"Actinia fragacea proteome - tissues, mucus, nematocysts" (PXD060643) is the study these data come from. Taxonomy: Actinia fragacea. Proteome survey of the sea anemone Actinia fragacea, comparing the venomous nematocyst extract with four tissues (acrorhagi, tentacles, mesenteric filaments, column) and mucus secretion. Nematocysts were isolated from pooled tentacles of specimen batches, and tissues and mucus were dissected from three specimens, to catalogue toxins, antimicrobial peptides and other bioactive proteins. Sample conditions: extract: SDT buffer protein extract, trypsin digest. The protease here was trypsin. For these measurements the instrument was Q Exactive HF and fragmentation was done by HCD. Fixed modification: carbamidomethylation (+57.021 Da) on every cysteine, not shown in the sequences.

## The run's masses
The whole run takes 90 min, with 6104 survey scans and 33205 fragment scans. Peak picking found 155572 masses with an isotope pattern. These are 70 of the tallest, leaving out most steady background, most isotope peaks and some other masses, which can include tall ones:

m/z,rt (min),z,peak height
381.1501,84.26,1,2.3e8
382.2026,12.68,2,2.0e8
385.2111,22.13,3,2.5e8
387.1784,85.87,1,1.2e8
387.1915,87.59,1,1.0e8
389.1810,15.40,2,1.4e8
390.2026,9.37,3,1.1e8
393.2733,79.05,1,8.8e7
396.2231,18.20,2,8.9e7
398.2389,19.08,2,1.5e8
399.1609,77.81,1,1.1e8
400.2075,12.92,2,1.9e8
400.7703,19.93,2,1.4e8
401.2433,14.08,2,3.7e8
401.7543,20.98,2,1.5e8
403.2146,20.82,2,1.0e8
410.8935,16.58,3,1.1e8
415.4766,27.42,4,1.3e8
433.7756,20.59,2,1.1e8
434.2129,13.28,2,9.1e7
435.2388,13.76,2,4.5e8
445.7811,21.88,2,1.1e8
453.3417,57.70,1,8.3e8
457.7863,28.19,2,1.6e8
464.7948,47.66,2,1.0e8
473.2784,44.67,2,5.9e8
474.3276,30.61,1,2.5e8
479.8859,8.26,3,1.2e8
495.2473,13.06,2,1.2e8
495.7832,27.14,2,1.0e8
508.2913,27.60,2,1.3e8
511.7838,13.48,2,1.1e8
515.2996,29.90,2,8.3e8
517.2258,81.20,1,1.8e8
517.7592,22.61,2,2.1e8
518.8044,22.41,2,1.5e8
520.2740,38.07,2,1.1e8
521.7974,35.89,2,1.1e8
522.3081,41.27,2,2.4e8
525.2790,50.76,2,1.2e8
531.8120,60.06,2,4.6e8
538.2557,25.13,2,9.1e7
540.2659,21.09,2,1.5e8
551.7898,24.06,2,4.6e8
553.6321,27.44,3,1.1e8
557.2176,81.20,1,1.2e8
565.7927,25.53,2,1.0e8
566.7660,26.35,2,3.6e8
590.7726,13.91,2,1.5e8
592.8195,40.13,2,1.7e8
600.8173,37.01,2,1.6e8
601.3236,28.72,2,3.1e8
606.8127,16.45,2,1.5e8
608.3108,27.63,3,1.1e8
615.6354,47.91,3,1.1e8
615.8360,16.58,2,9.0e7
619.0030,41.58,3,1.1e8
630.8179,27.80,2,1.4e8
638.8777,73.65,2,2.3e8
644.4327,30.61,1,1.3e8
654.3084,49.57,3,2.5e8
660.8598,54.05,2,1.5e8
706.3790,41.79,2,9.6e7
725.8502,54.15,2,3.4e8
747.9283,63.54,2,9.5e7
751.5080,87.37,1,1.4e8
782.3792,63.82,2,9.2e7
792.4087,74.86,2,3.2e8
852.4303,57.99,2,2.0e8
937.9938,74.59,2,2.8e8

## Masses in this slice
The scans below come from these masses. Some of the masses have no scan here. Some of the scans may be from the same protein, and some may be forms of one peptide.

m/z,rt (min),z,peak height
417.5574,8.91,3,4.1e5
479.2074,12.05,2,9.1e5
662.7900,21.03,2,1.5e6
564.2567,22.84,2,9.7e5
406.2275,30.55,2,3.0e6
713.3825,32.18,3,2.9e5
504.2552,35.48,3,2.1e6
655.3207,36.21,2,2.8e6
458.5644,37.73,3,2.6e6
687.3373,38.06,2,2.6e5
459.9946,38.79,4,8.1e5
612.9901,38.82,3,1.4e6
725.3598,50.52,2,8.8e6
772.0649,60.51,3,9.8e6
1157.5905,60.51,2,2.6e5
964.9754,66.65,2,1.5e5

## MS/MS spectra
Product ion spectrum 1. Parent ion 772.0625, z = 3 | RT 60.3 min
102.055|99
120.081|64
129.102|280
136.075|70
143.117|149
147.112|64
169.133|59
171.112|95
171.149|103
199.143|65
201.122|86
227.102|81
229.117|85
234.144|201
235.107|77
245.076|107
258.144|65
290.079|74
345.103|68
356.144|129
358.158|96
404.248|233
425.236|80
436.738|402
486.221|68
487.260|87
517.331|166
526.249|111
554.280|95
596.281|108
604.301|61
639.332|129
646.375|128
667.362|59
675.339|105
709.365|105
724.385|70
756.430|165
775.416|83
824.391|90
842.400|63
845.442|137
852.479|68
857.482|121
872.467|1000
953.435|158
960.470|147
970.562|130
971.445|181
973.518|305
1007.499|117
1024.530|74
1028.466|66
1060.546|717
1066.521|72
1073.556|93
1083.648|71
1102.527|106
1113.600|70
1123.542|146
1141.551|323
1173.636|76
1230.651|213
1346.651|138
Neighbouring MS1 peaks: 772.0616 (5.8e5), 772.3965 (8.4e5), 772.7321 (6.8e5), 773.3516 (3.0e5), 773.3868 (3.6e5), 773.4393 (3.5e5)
Peaks accounted for:
102.055  a1
129.102  y1-H2O
143.117  internal LG-CO
147.112  y1
171.112  internal LG
201.122  internal IS
227.102  internal PE
229.117  internal ID
234.144  y2
245.076  internal DE
258.144  internal GIS
290.079  b2
356.144  internal PEE
358.158  internal IDE
404.248  y4
425.236  internal PVID
436.738  y8++
486.221  b8++
487.260  y9++
517.331  y5
526.249  internal PEELG
554.280  internal PVIDE
596.281  b5-H2O
639.332  internal PEELGI
646.375  y6
667.362  internal PVIDEL
709.365  b6-H2O
775.416  y7
824.391  b7-H2O
842.400  b7
872.467  y8
953.435  b8-H2O
971.445  b8
973.518  y9
1060.546  y10
1066.521  b9-H2O
1123.542  b10-H2O
1141.551  b10
1173.636  y11
1230.651  y12
Matches:
* ECKPVIDELGISTPEELGISK	99%
Protein: Cytochrome c oxidase subunit 5A, mitochondrial (LOC116286447, A0A6P8GZ86, Actinia tenebrosa)

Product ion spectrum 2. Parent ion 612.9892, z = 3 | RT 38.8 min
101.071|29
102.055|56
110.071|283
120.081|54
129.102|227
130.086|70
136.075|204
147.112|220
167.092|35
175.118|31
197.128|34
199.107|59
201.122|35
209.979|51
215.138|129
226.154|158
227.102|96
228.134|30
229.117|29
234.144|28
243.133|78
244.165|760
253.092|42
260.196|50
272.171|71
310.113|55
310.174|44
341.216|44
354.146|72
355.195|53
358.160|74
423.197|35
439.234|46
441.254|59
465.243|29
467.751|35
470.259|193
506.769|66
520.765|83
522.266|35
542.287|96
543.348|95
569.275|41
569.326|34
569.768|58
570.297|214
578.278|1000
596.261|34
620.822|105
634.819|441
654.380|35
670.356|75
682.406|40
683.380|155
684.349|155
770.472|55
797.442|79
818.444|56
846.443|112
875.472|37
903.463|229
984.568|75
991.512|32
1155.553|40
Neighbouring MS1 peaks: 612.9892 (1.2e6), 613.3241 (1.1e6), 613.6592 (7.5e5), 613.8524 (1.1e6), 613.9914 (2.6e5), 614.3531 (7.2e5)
Peaks accounted for:
102.055  Imm-E
110.071  Imm-H
129.102  y1-H2O
130.086  y1-NH3
136.075  Imm-Y
147.112  y1
197.128  internal VP
199.107  internal PE-CO
201.122  internal DL-CO
215.138  internal EL-CO
226.154  y2-H2O
227.102  internal PE
228.134  internal LN
229.117  internal DL
243.133  internal EL
244.165  y2
253.092  internal HD
310.113  internal GHD
355.195  y3-H2O
423.197  internal GHDL
441.254  b4
465.243  internal HDLV
467.751  y8++
470.259  y4
520.765  b9++
569.275  b10-H2O++
569.326  y5
569.768  b10-NH3++
570.297  b5
578.278  b10++
634.819  b11++
682.406  y6
683.380  b6
684.349  b12++
797.442  y7
818.444  a7
846.443  b7
875.472  a8
903.463  b8
991.512  y9
1155.553  b10
Matches:
* RGLNELYGHDLVPEPK	99%
Protein: Cytochrome c oxidase subunit 5A, mitochondrial (LOC116286447, A0A6P8GZ86, Actinia tenebrosa)

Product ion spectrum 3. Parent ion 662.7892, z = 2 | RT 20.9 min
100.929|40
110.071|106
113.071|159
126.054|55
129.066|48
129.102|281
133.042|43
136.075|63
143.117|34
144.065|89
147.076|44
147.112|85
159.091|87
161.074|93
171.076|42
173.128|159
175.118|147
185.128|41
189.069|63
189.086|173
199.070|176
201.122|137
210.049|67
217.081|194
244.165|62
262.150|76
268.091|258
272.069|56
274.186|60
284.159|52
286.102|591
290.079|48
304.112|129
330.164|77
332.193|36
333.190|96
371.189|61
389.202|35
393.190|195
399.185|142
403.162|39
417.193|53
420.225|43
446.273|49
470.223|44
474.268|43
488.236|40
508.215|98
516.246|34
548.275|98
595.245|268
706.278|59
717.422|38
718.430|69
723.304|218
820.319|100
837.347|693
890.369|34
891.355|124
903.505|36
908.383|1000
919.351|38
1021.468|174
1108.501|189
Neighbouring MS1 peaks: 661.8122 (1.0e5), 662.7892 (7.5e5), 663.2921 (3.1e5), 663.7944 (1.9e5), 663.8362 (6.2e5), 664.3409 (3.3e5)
Peaks accounted for:
173.128  internal SL-CO
175.118  y1
185.128  internal LA
189.086  a2
199.070  b2-H2O
201.122  internal SL
217.081  b2
262.150  y2
286.102  b3-H2O
304.112  b3
389.202  a4
393.190  y3
399.185  b4-H2O
417.193  b4
470.223  b5-H2O
488.236  b5
508.215  y4
595.245  y5
706.278  y6-NH3
723.304  y6
820.319  y7-NH3
837.347  y7
890.369  y8-H2O
891.355  y8-NH3
908.383  y8
1021.468  y9
1108.501  y10
Matches:
* DTSLANQSDMSR	99%
Protein: Cytochrome b-c1 complex subunit Rieske, mitochondrial (LOC116300614, A0A6P8IF78, Actinia tenebrosa)

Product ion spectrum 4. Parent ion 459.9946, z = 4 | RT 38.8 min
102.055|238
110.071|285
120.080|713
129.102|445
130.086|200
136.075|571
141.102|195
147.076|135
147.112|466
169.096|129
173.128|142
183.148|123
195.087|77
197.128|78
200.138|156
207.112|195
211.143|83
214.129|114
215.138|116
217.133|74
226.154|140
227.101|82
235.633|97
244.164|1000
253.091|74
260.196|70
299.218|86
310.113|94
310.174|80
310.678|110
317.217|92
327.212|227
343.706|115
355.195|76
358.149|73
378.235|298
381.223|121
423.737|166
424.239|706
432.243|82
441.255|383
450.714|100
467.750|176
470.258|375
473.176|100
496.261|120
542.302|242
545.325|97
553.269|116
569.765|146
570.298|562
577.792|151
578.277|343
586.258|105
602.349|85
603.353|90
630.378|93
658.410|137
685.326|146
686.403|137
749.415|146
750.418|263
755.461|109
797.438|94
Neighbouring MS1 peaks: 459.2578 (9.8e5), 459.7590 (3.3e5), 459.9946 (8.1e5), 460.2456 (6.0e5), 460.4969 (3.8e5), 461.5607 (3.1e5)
The same neutral mass as scan 2, in a different charge state and at about the same time. The peaks in common include that scan's b4, b5, b10++, y1, y2, y4, y7 and y8++.
Peaks accounted for:
102.055  Imm-E
110.071  Imm-H
129.102  y1-H2O
130.086  y1-NH3
136.075  Imm-Y
147.112  y1
195.087  internal GH
197.128  internal VP
214.129  b2
226.154  y2-H2O
227.101  internal PE
235.633  y4++
244.164  y2
253.091  internal HD
299.218  a3
310.113  internal GHD
327.212  b3
355.195  y3-H2O
358.149  internal YGH
441.255  b4
467.750  y8++
470.258  y4
473.176  internal YGHD
496.261  y9++
542.302  a5
553.269  b5-NH3
569.765  b10-NH3++
570.298  b5
577.792  y10++
578.277  b10++
797.438  y7
Matches:
* RGLNELYGHDLVPEPK	99%
Protein: Cytochrome c oxidase subunit 5A, mitochondrial (LOC116286447, A0A6P8GZ86, Actinia tenebrosa)

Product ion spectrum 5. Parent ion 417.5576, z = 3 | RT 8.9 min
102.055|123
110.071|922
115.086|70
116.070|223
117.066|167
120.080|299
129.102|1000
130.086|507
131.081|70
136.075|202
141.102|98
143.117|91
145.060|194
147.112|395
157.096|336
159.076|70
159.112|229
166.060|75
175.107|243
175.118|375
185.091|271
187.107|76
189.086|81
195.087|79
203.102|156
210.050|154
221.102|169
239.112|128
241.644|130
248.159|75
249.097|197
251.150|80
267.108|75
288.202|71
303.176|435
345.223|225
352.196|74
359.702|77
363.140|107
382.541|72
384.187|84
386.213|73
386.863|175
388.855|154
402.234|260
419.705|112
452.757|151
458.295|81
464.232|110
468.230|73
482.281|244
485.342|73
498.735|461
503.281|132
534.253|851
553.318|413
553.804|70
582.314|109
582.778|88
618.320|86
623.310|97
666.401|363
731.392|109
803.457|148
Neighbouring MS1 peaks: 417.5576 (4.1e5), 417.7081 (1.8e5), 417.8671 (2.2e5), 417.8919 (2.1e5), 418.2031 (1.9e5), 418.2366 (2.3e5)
Peaks accounted for:
110.071  Imm-H
117.066  a2
145.060  b2
175.118  y1
241.644  y4++
288.202  y2
345.223  y3
352.196  internal THL
402.234  y7++
452.757  y8++
482.281  y4
503.281  y9++
553.318  y5
553.804  y10++
582.314  y11++
666.401  y6
803.457  y7
Matches:
* SGTTTHLAHGLR	99%
Protein: Cytochrome b-c1 complex subunit Rieske, mitochondrial (LOC116300614, A0A6P8IF78, Actinia tenebrosa)

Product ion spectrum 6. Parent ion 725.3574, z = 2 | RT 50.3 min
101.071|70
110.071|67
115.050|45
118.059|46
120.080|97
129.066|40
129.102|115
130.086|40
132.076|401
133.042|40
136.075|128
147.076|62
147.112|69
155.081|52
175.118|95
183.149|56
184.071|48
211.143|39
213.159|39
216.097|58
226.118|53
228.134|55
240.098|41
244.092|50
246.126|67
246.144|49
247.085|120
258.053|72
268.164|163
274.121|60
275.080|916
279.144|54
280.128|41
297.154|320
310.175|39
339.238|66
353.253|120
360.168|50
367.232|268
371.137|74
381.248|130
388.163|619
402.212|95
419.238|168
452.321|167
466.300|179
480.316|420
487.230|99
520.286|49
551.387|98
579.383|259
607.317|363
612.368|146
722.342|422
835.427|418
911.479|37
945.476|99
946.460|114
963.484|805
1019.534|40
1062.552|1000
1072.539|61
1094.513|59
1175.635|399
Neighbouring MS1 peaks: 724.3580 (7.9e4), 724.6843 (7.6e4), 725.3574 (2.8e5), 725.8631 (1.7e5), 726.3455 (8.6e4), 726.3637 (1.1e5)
Peaks accounted for:
101.071  Imm-Q
120.080  Imm-F
133.042  Imm-C(cam)
175.118  y1
213.159  internal IV
228.134  internal VQ
246.126  internal CI-CO
247.085  a2
258.053  b2-NH3
274.121  internal CI
275.080  b2
360.168  a3
371.137  b3-NH3
388.163  b3
402.212  y3-NH3
419.238  y3
487.230  b4
520.286  y4
607.317  y5
722.342  y6
835.427  y7
945.476  y8-H2O
946.460  y8-NH3
963.484  y8
1062.552  y9
1175.635  y10
Matches:
* NCIVQIDSTPFR	99%
Protein: 40S ribosomal protein S8 (LOC116305119, A0A6P8IUU3, Actinia tenebrosa)

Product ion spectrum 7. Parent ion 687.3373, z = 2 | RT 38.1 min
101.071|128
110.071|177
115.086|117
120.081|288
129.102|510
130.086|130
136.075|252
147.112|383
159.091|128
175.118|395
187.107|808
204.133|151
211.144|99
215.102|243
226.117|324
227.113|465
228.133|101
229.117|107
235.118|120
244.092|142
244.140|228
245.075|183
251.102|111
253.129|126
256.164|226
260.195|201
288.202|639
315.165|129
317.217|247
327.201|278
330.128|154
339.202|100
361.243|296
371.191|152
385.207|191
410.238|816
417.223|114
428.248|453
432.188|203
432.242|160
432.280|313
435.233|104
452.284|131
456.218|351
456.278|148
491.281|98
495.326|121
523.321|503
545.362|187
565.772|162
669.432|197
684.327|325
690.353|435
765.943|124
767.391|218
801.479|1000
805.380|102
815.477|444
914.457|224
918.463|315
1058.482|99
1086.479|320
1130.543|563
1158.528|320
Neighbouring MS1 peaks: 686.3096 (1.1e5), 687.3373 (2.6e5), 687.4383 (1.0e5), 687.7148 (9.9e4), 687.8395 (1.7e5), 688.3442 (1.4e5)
Peaks accounted for:
159.091  Imm-W
175.118  y1
227.113  b2-NH3
244.140  b2
288.202  y2
456.218  b4
565.772  y9++
684.327  b6
690.353  y5
805.380  y6
918.463  y7
1058.482  a9
1086.479  b9
1130.543  y9
Matches:
* SRPDIDSWELR	90%
Protein: Cytochrome c oxidase subunit 5A, mitochondrial (LOC116286447, A0A6P8GZ86, Actinia tenebrosa)

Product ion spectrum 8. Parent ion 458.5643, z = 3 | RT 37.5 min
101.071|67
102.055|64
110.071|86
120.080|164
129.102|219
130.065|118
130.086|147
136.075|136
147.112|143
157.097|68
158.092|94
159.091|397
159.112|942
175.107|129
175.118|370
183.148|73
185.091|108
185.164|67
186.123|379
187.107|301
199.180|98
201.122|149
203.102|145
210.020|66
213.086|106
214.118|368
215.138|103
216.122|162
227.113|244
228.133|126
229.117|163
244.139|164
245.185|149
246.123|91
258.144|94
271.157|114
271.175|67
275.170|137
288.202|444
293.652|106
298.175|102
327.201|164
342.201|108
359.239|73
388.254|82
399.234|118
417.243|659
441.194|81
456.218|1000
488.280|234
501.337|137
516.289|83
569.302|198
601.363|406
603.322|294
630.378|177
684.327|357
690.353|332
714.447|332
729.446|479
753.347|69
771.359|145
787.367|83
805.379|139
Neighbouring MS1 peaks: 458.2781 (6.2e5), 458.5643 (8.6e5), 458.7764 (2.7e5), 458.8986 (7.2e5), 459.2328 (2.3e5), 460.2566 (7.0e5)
Same neutral mass as scan 7, in a different charge state. Shared peaks include scan 7's b2, b4, b6, y1, y2, y5 and y6.
Peaks accounted for:
102.055  Imm-E
158.092  y1-NH3
159.091  Imm-W
175.118  y1
185.091  internal PD-CO
201.122  internal DI-CO
213.086  internal PD
227.113  b2-NH3
229.117  internal DI
244.139  b2
271.175  y2-NH3
288.202  y2
293.652  y4-NH3++
399.234  y3-H2O
417.243  y3
441.194  internal PDID
456.218  b4
569.302  b5
603.322  y4
684.327  b6
690.353  y5
753.347  b7-H2O
771.359  b7
787.367  y6-H2O
805.379  y6
Matches:
* SRPDIDSWELR	99%
Protein: Cytochrome c oxidase subunit 5A, mitochondrial (LOC116286447, A0A6P8GZ86, Actinia tenebrosa)

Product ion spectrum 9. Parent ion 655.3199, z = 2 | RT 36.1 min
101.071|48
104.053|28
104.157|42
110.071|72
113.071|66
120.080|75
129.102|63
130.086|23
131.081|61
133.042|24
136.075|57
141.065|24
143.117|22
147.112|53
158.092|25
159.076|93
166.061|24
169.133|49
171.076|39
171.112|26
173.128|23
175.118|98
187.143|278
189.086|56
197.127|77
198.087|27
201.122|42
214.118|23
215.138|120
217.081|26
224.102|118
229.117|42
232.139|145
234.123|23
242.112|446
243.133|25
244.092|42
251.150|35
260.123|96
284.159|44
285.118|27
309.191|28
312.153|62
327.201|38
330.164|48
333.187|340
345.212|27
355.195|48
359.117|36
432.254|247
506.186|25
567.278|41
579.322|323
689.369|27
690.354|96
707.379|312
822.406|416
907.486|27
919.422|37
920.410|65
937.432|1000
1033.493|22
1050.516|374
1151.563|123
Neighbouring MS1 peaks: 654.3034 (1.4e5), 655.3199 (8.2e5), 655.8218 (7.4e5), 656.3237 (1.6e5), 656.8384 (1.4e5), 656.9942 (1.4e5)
Peaks accounted for:
101.071  Imm-Q
120.080  Imm-F
131.081  a2
141.065  b2-H2O
158.092  y1-NH3
159.076  b2
171.076  internal ST-H2O
173.128  internal VT-CO
175.118  y1
187.143  internal TL-CO
189.086  internal ST
197.127  internal TL-H2O
201.122  internal VT
215.138  internal TL
229.117  internal LD
232.139  y2
242.112  b3-H2O
244.092  internal DQ
260.123  b3
312.153  internal TLD-H2O
330.164  internal TLD
333.187  y3
355.195  b4-H2O
359.117  internal DDQ
432.254  y4
506.186  internal DDQF
567.278  y10-H2O++
579.322  y5
689.369  y6-H2O
690.354  y6-NH3
707.379  y6
822.406  y7
919.422  y8-H2O
920.410  y8-NH3
937.432  y8
1033.493  y9-NH3
1050.516  y9
1151.563  y10
Matches:
* ASTLDDQFVTGR	99%
Protein: 40S ribosomal protein S8 (LOC116305119, A0A6P8IUU3, Actinia tenebrosa)

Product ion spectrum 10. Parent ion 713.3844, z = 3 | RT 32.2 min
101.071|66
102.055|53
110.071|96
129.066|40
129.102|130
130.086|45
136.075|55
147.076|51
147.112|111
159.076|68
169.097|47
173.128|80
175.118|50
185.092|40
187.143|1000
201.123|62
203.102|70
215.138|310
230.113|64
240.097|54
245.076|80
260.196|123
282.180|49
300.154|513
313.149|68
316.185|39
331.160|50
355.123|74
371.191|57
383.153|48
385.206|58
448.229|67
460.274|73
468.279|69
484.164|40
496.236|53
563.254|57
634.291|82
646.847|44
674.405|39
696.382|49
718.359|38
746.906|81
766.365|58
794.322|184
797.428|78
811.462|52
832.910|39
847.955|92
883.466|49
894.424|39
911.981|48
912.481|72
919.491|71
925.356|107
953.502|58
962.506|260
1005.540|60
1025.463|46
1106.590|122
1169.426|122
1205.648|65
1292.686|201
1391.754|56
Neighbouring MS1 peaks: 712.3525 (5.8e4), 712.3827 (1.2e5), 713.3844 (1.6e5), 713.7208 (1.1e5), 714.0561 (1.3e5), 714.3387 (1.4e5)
Peaks accounted for:
101.071  internal GA-CO
110.071  Imm-H
129.066  internal GA
129.102  y1-H2O
130.086  y1-NH3
147.112  y1
159.076  internal TG
173.128  internal TV-CO
185.092  internal TT-H2O
187.143  a2
201.123  internal TV
203.102  internal TT
215.138  b2
230.113  internal TGA
316.185  b3
331.160  internal TGAT
460.274  y4
646.847  y12++
674.405  y6
696.382  y13++
746.906  y14++
797.428  y15++
811.462  y7
847.955  y16++
883.466  y17++
911.981  y18++
912.481  y18++ M+1
953.502  y19-H2O++
962.506  y19++
1005.540  y9
1106.590  y10
1205.648  y11
1292.686  y12
1391.754  y13
Matches:
* TITGATTTVSVTGHHTIAE(+14.02)VK	50%
Protein: Uncharacterized protein LOC116298081 (LOC116298081, A0A6P8IAN1, Actinia tenebrosa), if the peptide is right

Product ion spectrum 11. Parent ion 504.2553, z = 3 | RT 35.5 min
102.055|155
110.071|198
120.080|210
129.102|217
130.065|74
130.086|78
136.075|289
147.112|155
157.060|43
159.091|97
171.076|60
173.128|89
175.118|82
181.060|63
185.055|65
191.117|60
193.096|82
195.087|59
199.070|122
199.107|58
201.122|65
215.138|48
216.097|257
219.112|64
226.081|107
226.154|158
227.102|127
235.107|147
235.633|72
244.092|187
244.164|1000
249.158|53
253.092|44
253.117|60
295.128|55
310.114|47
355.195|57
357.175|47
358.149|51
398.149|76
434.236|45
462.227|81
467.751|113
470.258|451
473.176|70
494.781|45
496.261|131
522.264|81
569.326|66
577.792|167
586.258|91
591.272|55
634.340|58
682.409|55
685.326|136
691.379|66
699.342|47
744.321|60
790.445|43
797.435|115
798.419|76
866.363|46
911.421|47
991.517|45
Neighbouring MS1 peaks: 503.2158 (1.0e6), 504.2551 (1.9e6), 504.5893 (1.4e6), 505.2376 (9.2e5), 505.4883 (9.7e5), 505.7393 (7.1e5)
Against scan 2, this peptide measures about 326.20 Da lighter. Recurring here: that scan's y1, y2, y4, y5, y6, y7, y8++ and y9. Moved by the same mass: scan 2's b5 to 244.092 (b2 here), b6 to 357.175 (b3 here).
Peaks accounted for:
102.055  Imm-E
110.071  Imm-H
129.102  y1-H2O
130.086  y1-NH3
136.075  Imm-Y
147.112  y1
195.087  internal GH
199.107  internal PE-CO
216.097  a2
226.081  b2-H2O
226.154  y2-H2O
227.102  internal PE
235.633  y4++
244.092  b2
244.164  y2
253.092  internal HD
310.114  internal GHD
355.195  y3-H2O
357.175  b3
358.149  internal YGH
467.751  y8++
470.258  y4
473.176  internal YGHD
496.261  y9++
569.326  y5
577.792  y10++
634.340  y11++
682.409  y6
797.435  y7
991.517  y9
Matches:
* NELYGHDLVPEPK	99%
Protein: Cytochrome c oxidase subunit 5A, mitochondrial (LOC116286447, A0A6P8GZ86, Actinia tenebrosa)

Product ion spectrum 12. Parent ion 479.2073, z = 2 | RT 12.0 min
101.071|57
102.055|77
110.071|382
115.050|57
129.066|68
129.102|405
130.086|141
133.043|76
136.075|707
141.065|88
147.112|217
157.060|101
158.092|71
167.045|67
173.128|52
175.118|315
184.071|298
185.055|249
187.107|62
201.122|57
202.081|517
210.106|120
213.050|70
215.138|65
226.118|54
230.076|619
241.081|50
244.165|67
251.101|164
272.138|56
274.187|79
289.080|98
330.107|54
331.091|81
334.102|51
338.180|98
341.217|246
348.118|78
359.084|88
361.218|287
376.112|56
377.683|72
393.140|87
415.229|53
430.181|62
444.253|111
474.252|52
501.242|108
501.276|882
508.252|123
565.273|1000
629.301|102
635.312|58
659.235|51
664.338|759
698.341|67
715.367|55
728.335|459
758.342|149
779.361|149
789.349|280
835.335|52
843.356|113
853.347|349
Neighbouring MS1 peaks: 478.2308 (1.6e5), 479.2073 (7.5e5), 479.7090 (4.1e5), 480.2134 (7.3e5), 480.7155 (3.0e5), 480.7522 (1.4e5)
Peaks accounted for:
136.075  Imm-Y
158.092  y1-NH3
175.118  y1
202.081  a2
213.050  b2-NH3
230.076  b2
274.187  y2
361.218  y3
376.112  b3-NH3
393.140  b3
444.253  y4-CH4SO
501.276  y5-CH4SO
508.252  y4
565.273  y5
664.338  y6-CH4SO
728.335  y6
779.361  y7-CH4SO
843.356  y7
Matches:
* NDYGM(+15.99)SVR	99%
Protein: Cytochrome c oxidase subunit 5A, mitochondrial (LOC116286447, A0A6P8GZ86, Actinia tenebrosa)

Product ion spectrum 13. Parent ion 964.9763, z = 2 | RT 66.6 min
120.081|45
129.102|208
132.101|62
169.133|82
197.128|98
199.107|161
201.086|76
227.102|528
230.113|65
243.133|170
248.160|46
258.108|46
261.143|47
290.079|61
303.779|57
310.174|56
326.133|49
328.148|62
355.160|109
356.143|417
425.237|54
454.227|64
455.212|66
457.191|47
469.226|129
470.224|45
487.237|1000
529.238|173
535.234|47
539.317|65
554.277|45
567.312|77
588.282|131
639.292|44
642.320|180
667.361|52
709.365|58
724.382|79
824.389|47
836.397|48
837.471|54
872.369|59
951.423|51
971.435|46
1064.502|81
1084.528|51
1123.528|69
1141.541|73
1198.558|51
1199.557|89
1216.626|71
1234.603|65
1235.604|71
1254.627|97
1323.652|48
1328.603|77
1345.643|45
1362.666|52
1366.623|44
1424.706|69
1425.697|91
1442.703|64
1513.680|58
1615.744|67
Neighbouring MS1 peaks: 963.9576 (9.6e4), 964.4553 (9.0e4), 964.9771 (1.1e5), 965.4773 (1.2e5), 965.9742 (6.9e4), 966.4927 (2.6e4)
Against scan 1, the neutral mass is about 385.23 Da lighter. The peaks in common include that scan's b2, b8 and b10. Shifted by that mass: scan 1's y5 to 132.101 (y1 here), y6 to 261.143 (y2 here), y8 to 487.237 (y4 here), y9 to 588.282 (y5 here).
Peaks accounted for:
132.101  y1
243.133  y2-H2O
261.143  y2
290.079  b2
328.148  internal TPE
356.143  internal PEE
425.237  internal PVID
457.191  internal TPEE
469.226  y4-H2O
487.237  y4
554.277  internal PVIDE
588.282  y5
667.361  internal PVIDEL
709.365  b6-H2O
824.389  b7-H2O
971.435  b8
1084.528  b9
1123.528  b10-H2O
1141.541  b10
1254.627  b11
1323.652  b12-H2O
1424.706  b13-H2O
1425.697  b13-NH3
1442.703  b13
Matches:
* ECKPVIDELGISTPEEL	99%
Protein: Cytochrome c oxidase subunit 5A, mitochondrial (LOC116286447, A0A6P8GZ86, Actinia tenebrosa)

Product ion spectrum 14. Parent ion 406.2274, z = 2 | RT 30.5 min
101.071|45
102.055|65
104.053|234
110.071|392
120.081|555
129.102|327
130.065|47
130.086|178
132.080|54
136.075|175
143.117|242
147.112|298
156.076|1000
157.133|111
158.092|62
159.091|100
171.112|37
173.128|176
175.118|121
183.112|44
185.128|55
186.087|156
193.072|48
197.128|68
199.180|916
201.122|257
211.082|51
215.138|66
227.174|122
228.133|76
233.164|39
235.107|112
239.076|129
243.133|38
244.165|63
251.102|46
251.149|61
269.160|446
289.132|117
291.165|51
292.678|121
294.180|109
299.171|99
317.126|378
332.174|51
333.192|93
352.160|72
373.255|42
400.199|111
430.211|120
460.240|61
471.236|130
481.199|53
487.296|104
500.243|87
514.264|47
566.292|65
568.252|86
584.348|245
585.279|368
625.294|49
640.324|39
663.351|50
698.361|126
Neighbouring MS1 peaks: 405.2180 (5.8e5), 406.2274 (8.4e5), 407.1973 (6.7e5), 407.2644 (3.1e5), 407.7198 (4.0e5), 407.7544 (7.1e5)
Peaks accounted for:
104.053  Imm-M
110.071  Imm-H
156.076  y1
199.180  a2
227.174  b2
251.149  y2-H2O
269.160  y2
299.171  internal INA
317.126  internal NAM
400.199  y3
430.211  internal INAM
471.236  y4
568.252  y5-NH3
585.279  y5
698.361  y6
Matches:
* IINAMLH	99%
Protein: Cytochrome c oxidase subunit 5A, mitochondrial (LOC116286447, A0A6P8GZ86, Actinia tenebrosa)

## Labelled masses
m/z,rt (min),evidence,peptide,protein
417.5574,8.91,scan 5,SGTTTHLAHGLR,"Cytochrome b-c1 complex subunit Rieske, mitochondrial (A0A6P8IF78)"
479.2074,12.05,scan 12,NDYGM(+15.99)SVR,"Cytochrome c oxidase subunit 5A, mitochondrial (A0A6P8GZ86)"
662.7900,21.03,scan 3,DTSLANQSDMSR,"Cytochrome b-c1 complex subunit Rieske, mitochondrial (A0A6P8IF78)"
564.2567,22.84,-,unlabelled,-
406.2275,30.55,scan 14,IINAMLH,"Cytochrome c oxidase subunit 5A, mitochondrial (A0A6P8GZ86)"
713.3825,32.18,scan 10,TITGATTTVSVTGHHTIAE(+14.02)VK (uncertain),"Uncharacterized protein LOC116298081 (A0A6P8IAN1), if the peptide is right"
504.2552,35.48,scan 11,NELYGHDLVPEPK,"Cytochrome c oxidase subunit 5A, mitochondrial (A0A6P8GZ86)"
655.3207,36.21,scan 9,ASTLDDQFVTGR,40S ribosomal protein S8 (A0A6P8IUU3)
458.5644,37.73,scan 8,SRPDIDSWELR,"Cytochrome c oxidase subunit 5A, mitochondrial (A0A6P8GZ86)"
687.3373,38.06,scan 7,SRPDIDSWELR,"Cytochrome c oxidase subunit 5A, mitochondrial (A0A6P8GZ86)"
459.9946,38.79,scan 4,RGLNELYGHDLVPEPK,"Cytochrome c oxidase subunit 5A, mitochondrial (A0A6P8GZ86)"
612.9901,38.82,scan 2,RGLNELYGHDLVPEPK,"Cytochrome c oxidase subunit 5A, mitochondrial (A0A6P8GZ86)"
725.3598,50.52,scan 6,NCIVQIDSTPFR,40S ribosomal protein S8 (A0A6P8IUU3)
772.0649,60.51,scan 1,ECKPVIDELGISTPEELGISK,"Cytochrome c oxidase subunit 5A, mitochondrial (A0A6P8GZ86)"
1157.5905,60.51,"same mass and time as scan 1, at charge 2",ECKPVIDELGISTPEELGISK,"Cytochrome c oxidase subunit 5A, mitochondrial (A0A6P8GZ86)"
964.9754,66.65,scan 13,ECKPVIDELGISTPEEL,"Cytochrome c oxidase subunit 5A, mitochondrial (A0A6P8GZ86)"

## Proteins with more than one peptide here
- Scans 1, 2, 4, 7, 8, 11, 12, 13 and 14: 7 peptides of Cytochrome c oxidase subunit 5A, mitochondrial (LOC116286447, A0A6P8GZ86, Actinia tenebrosa). These scans cover residues 48-81, 87-94 and 116-136 of its 136 residues.
- Scans 3 and 5: 2 peptides of Cytochrome b-c1 complex subunit Rieske, mitochondrial (LOC116300614, A0A6P8IF78, Actinia tenebrosa). These scans cover residues 16-27 and 95-106 of its 269 residues.
- Scans 6 and 9: 2 peptides of 40S ribosomal protein S8 (LOC116305119, A0A6P8IUU3, Actinia tenebrosa). These scans cover residues 99-110 and 162-173 of its 211 residues.